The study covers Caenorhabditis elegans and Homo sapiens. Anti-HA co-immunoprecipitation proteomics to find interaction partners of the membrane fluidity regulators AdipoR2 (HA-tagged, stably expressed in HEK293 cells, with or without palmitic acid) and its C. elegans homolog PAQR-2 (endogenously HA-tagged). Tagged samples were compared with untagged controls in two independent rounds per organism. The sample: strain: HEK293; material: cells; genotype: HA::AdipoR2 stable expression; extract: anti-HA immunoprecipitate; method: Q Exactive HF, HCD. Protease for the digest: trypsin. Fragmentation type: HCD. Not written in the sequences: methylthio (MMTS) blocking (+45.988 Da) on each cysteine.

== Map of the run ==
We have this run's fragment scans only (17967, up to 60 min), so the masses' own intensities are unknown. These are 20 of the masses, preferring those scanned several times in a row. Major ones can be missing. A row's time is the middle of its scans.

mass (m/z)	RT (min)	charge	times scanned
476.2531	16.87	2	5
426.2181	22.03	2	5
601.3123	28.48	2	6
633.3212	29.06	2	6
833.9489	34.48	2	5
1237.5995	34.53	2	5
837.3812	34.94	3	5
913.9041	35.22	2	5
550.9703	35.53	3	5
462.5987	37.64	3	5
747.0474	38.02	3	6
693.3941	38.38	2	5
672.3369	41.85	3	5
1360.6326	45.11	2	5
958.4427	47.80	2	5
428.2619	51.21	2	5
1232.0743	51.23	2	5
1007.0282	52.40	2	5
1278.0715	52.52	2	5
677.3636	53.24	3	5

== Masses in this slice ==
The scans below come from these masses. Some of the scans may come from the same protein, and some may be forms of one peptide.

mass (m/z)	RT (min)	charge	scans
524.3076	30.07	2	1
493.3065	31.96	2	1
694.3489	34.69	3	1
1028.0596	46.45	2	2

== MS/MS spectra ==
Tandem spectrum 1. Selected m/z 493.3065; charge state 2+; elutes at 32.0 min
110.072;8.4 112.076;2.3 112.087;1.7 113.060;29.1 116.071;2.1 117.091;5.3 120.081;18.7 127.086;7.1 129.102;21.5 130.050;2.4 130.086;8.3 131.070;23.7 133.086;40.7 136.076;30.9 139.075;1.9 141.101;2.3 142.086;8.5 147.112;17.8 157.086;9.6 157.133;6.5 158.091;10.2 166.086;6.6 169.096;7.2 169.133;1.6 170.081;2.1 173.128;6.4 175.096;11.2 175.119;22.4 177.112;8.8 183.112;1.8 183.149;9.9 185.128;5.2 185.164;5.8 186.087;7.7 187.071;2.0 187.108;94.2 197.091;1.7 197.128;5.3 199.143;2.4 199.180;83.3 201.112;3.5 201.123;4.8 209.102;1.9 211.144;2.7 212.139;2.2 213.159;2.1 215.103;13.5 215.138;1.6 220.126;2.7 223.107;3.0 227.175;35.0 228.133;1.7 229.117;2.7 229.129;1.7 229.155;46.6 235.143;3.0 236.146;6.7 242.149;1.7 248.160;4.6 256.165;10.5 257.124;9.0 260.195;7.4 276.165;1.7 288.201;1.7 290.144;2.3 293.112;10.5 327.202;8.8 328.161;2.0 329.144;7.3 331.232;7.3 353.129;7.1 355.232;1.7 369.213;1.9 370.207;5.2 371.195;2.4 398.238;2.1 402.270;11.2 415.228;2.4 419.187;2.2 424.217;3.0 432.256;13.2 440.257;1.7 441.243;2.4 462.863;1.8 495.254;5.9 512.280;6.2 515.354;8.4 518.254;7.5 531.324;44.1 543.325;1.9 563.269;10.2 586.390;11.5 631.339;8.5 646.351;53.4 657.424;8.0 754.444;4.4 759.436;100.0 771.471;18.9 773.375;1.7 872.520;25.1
Ranked matches:
1. ILLDVK(+27.99)TR (probable)
From: Keratin, type I cytoskeletal 14 (KRT14, P02533) (or a close relative), a common contaminant
Peak assignments:
112.087  imm R-NH3
158.091  y_1-NH3
175.119  y_1
199.180  a_2
227.175  b_2
276.165  y_2
415.228  y_3-NH3
432.256  y_3
531.324  y_4
646.351  y_5
759.436  y_6
872.520  y_7

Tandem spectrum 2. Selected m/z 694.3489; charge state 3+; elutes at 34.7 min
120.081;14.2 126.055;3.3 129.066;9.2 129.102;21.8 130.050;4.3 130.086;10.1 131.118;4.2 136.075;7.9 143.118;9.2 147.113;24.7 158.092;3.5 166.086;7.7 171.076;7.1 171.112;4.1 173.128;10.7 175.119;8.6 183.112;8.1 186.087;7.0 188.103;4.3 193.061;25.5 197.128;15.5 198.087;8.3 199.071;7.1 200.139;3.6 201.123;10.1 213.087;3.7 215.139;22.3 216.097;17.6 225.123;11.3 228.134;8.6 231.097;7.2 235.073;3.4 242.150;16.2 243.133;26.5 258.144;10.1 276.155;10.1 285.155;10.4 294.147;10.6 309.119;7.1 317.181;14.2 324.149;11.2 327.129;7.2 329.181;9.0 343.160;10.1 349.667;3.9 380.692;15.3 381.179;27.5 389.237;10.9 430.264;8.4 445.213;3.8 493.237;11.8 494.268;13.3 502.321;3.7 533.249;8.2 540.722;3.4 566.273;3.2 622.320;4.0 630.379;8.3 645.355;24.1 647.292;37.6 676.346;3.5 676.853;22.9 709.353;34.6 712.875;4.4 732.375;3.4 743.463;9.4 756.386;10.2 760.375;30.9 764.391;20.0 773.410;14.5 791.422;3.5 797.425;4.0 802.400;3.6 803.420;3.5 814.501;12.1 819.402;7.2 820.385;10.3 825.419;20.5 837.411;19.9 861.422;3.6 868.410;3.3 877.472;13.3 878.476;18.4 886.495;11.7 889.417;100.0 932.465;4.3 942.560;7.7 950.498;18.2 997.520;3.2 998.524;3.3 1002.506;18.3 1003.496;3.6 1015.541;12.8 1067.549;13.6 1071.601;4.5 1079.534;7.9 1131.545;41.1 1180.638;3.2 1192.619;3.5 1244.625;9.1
Ranked matches:
1. RTM(+15.99)QNLEIELQSQLSM(+15.99)K (confident)
From: Keratin, type I cytoskeletal 14 (KRT14, P02533) (or a close relative), a common contaminant
Peak assignments:
129.102  y_1-H2O
130.086  y_1-NH3
147.113  y_1
173.128  internal LS-CO
183.112  internal LS-H2O
188.103  internal QS-CO
198.087  internal QS-H2O
200.139  internal NL-CO
201.123  internal LS
215.139  internal LE-CO
216.097  internal QS
225.123  internal LE-H2O
228.134  internal NL
235.073  internal SM(+15.99)
242.150  internal LQ
243.133  internal LE
294.147  y_2
317.181  y_3-CH4SO
324.149  b_5(2+)
329.181  internal LQS
380.692  b_6(2+)
381.179  y_3
430.264  y_4-CH4SO
445.213  b_7(2+)
493.237  b_8-NH3(2+)
494.268  y_4
533.249  b_4
566.273  b_9(2+)
622.320  y_5
645.355  y_6-CH4SO
647.292  b_5
709.353  y_6
732.375  a_6
760.375  b_6
773.410  y_7-CH4SO
819.402  y_7-H2O
820.385  y_7-NH3
825.419  b_7-CH4SO
837.411  y_7
861.422  a_7
886.495  y_8-CH4SO
889.417  b_7
950.498  y_8
1002.506  b_8
1015.541  y_9-CH4SO
1067.549  b_9-CH4SO
1079.534  y_9
1131.545  b_9
1192.619  y_10
1244.625  b_10

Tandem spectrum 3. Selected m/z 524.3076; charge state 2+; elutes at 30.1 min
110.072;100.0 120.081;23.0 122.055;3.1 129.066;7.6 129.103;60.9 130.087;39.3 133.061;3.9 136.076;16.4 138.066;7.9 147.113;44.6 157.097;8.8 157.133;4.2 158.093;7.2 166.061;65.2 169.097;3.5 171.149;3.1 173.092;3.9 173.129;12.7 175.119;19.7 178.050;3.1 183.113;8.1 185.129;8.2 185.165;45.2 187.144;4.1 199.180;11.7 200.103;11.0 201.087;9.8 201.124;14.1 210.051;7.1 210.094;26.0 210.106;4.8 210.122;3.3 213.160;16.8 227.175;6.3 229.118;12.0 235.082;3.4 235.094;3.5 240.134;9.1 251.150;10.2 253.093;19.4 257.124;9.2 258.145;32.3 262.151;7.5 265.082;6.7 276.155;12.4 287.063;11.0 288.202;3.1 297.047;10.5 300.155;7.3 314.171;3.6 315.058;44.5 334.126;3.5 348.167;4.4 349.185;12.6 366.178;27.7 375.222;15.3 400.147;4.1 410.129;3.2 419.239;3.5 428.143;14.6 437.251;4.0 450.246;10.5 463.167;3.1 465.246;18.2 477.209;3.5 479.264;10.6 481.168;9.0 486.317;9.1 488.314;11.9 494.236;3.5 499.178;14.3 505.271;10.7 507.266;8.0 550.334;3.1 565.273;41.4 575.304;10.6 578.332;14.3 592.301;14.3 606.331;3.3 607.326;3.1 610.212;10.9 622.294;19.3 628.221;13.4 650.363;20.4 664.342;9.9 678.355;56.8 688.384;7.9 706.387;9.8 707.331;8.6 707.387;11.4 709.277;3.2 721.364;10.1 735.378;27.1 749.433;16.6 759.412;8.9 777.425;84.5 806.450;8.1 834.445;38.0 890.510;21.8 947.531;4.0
Ranked matches: unidentified

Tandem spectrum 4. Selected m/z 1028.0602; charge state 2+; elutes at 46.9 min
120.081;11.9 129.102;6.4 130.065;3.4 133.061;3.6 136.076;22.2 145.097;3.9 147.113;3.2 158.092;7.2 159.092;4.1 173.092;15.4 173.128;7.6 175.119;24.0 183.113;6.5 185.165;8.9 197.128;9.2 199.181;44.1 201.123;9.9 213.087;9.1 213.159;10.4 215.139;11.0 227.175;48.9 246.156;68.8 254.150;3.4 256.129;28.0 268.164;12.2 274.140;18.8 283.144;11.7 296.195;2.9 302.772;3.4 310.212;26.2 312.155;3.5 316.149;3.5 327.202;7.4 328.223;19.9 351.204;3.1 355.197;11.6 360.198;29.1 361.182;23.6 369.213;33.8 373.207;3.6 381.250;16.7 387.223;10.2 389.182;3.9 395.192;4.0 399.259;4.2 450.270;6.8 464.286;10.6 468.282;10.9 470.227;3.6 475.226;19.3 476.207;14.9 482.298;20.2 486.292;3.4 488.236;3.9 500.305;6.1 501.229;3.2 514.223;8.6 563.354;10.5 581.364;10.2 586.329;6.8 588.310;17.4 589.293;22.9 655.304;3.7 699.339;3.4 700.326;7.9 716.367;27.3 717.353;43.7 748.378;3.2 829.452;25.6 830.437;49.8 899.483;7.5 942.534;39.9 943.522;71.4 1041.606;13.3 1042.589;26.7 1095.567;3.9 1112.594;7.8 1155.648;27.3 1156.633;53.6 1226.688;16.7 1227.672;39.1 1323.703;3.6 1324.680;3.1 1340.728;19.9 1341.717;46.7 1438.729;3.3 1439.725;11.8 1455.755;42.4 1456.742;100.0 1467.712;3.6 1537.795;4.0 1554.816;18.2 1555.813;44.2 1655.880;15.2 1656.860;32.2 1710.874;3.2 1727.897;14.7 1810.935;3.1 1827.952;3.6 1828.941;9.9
Ranked matches:
1. ILTATVDNANVLLQIDN(+0.98)AR (probable)
2. ILTATVDNANVLLQ(+0.98)IDNAR (unlikely)
Same sequence; the site is what is uncertain.
From: Keratin, type I cytoskeletal 14 (KRT14, P02533) (or a close relative), a common contaminant
Peak assignments (best match):
145.097  internal TA-CO
158.092  y_1-NH3
173.092  internal TA
173.128  internal TV-CO
175.119  y_1
183.113  internal TV-H2O
185.165  internal VL-CO
197.128  internal LT-H2O
199.181  a_2
201.123  internal TV
213.159  internal VL
215.139  internal LT
227.175  b_2
246.156  y_2
256.129  internal TAT-H2O
274.140  internal TAT
310.212  b_3-H2O
316.149  internal TVD
327.202  internal NVL
328.223  b_3
361.182  y_3
373.207  internal TATV
381.250  b_4-H2O
387.223  internal LTAT
399.259  b_4
476.207  y_4
482.298  b_5-H2O
500.305  b_5
581.364  b_6-H2O
589.293  y_5
699.339  y_6-H2O
700.326  y_6-NH3
717.353  y_6
830.437  y_7
899.483  b_9
943.522  y_8
1042.589  y_9
1095.567  b_11-NH3
1112.594  b_11
1156.633  y_10
1227.672  y_11
1323.703  y_12-H2O
1324.680  y_12-NH3
1341.717  y_12
1438.729  y_13-H2O
1439.725  y_13-NH3
1456.742  y_13
1537.795  y_14-H2O
1555.813  y_14
1656.860  y_15
1710.874  y_16-NH3
1727.897  y_16
1810.935  y_17-H2O
1828.941  y_17

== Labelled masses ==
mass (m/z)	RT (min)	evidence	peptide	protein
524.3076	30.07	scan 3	unlabelled	-
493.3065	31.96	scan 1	ILLDVK(+27.99)TR	KRT14 (or a close relative), a contaminant
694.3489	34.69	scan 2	RTM(+15.99)QNLEIELQSQLSM(+15.99)K	KRT14 (or a close relative), a contaminant
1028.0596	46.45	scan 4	ILTATVDNANVLLQIDN(+0.98)AR (site uncertain)	KRT14 (or a close relative), a contaminant

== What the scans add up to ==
- Scans 1, 2 and 4: 3 peptides of Keratin, type I cytoskeletal 14 (KRT14, P02533), a common contaminant. These scans cover residues 176-194, 336-352 and 400-407 of its 472 residues. 1 of the peptides could also come from a close relative.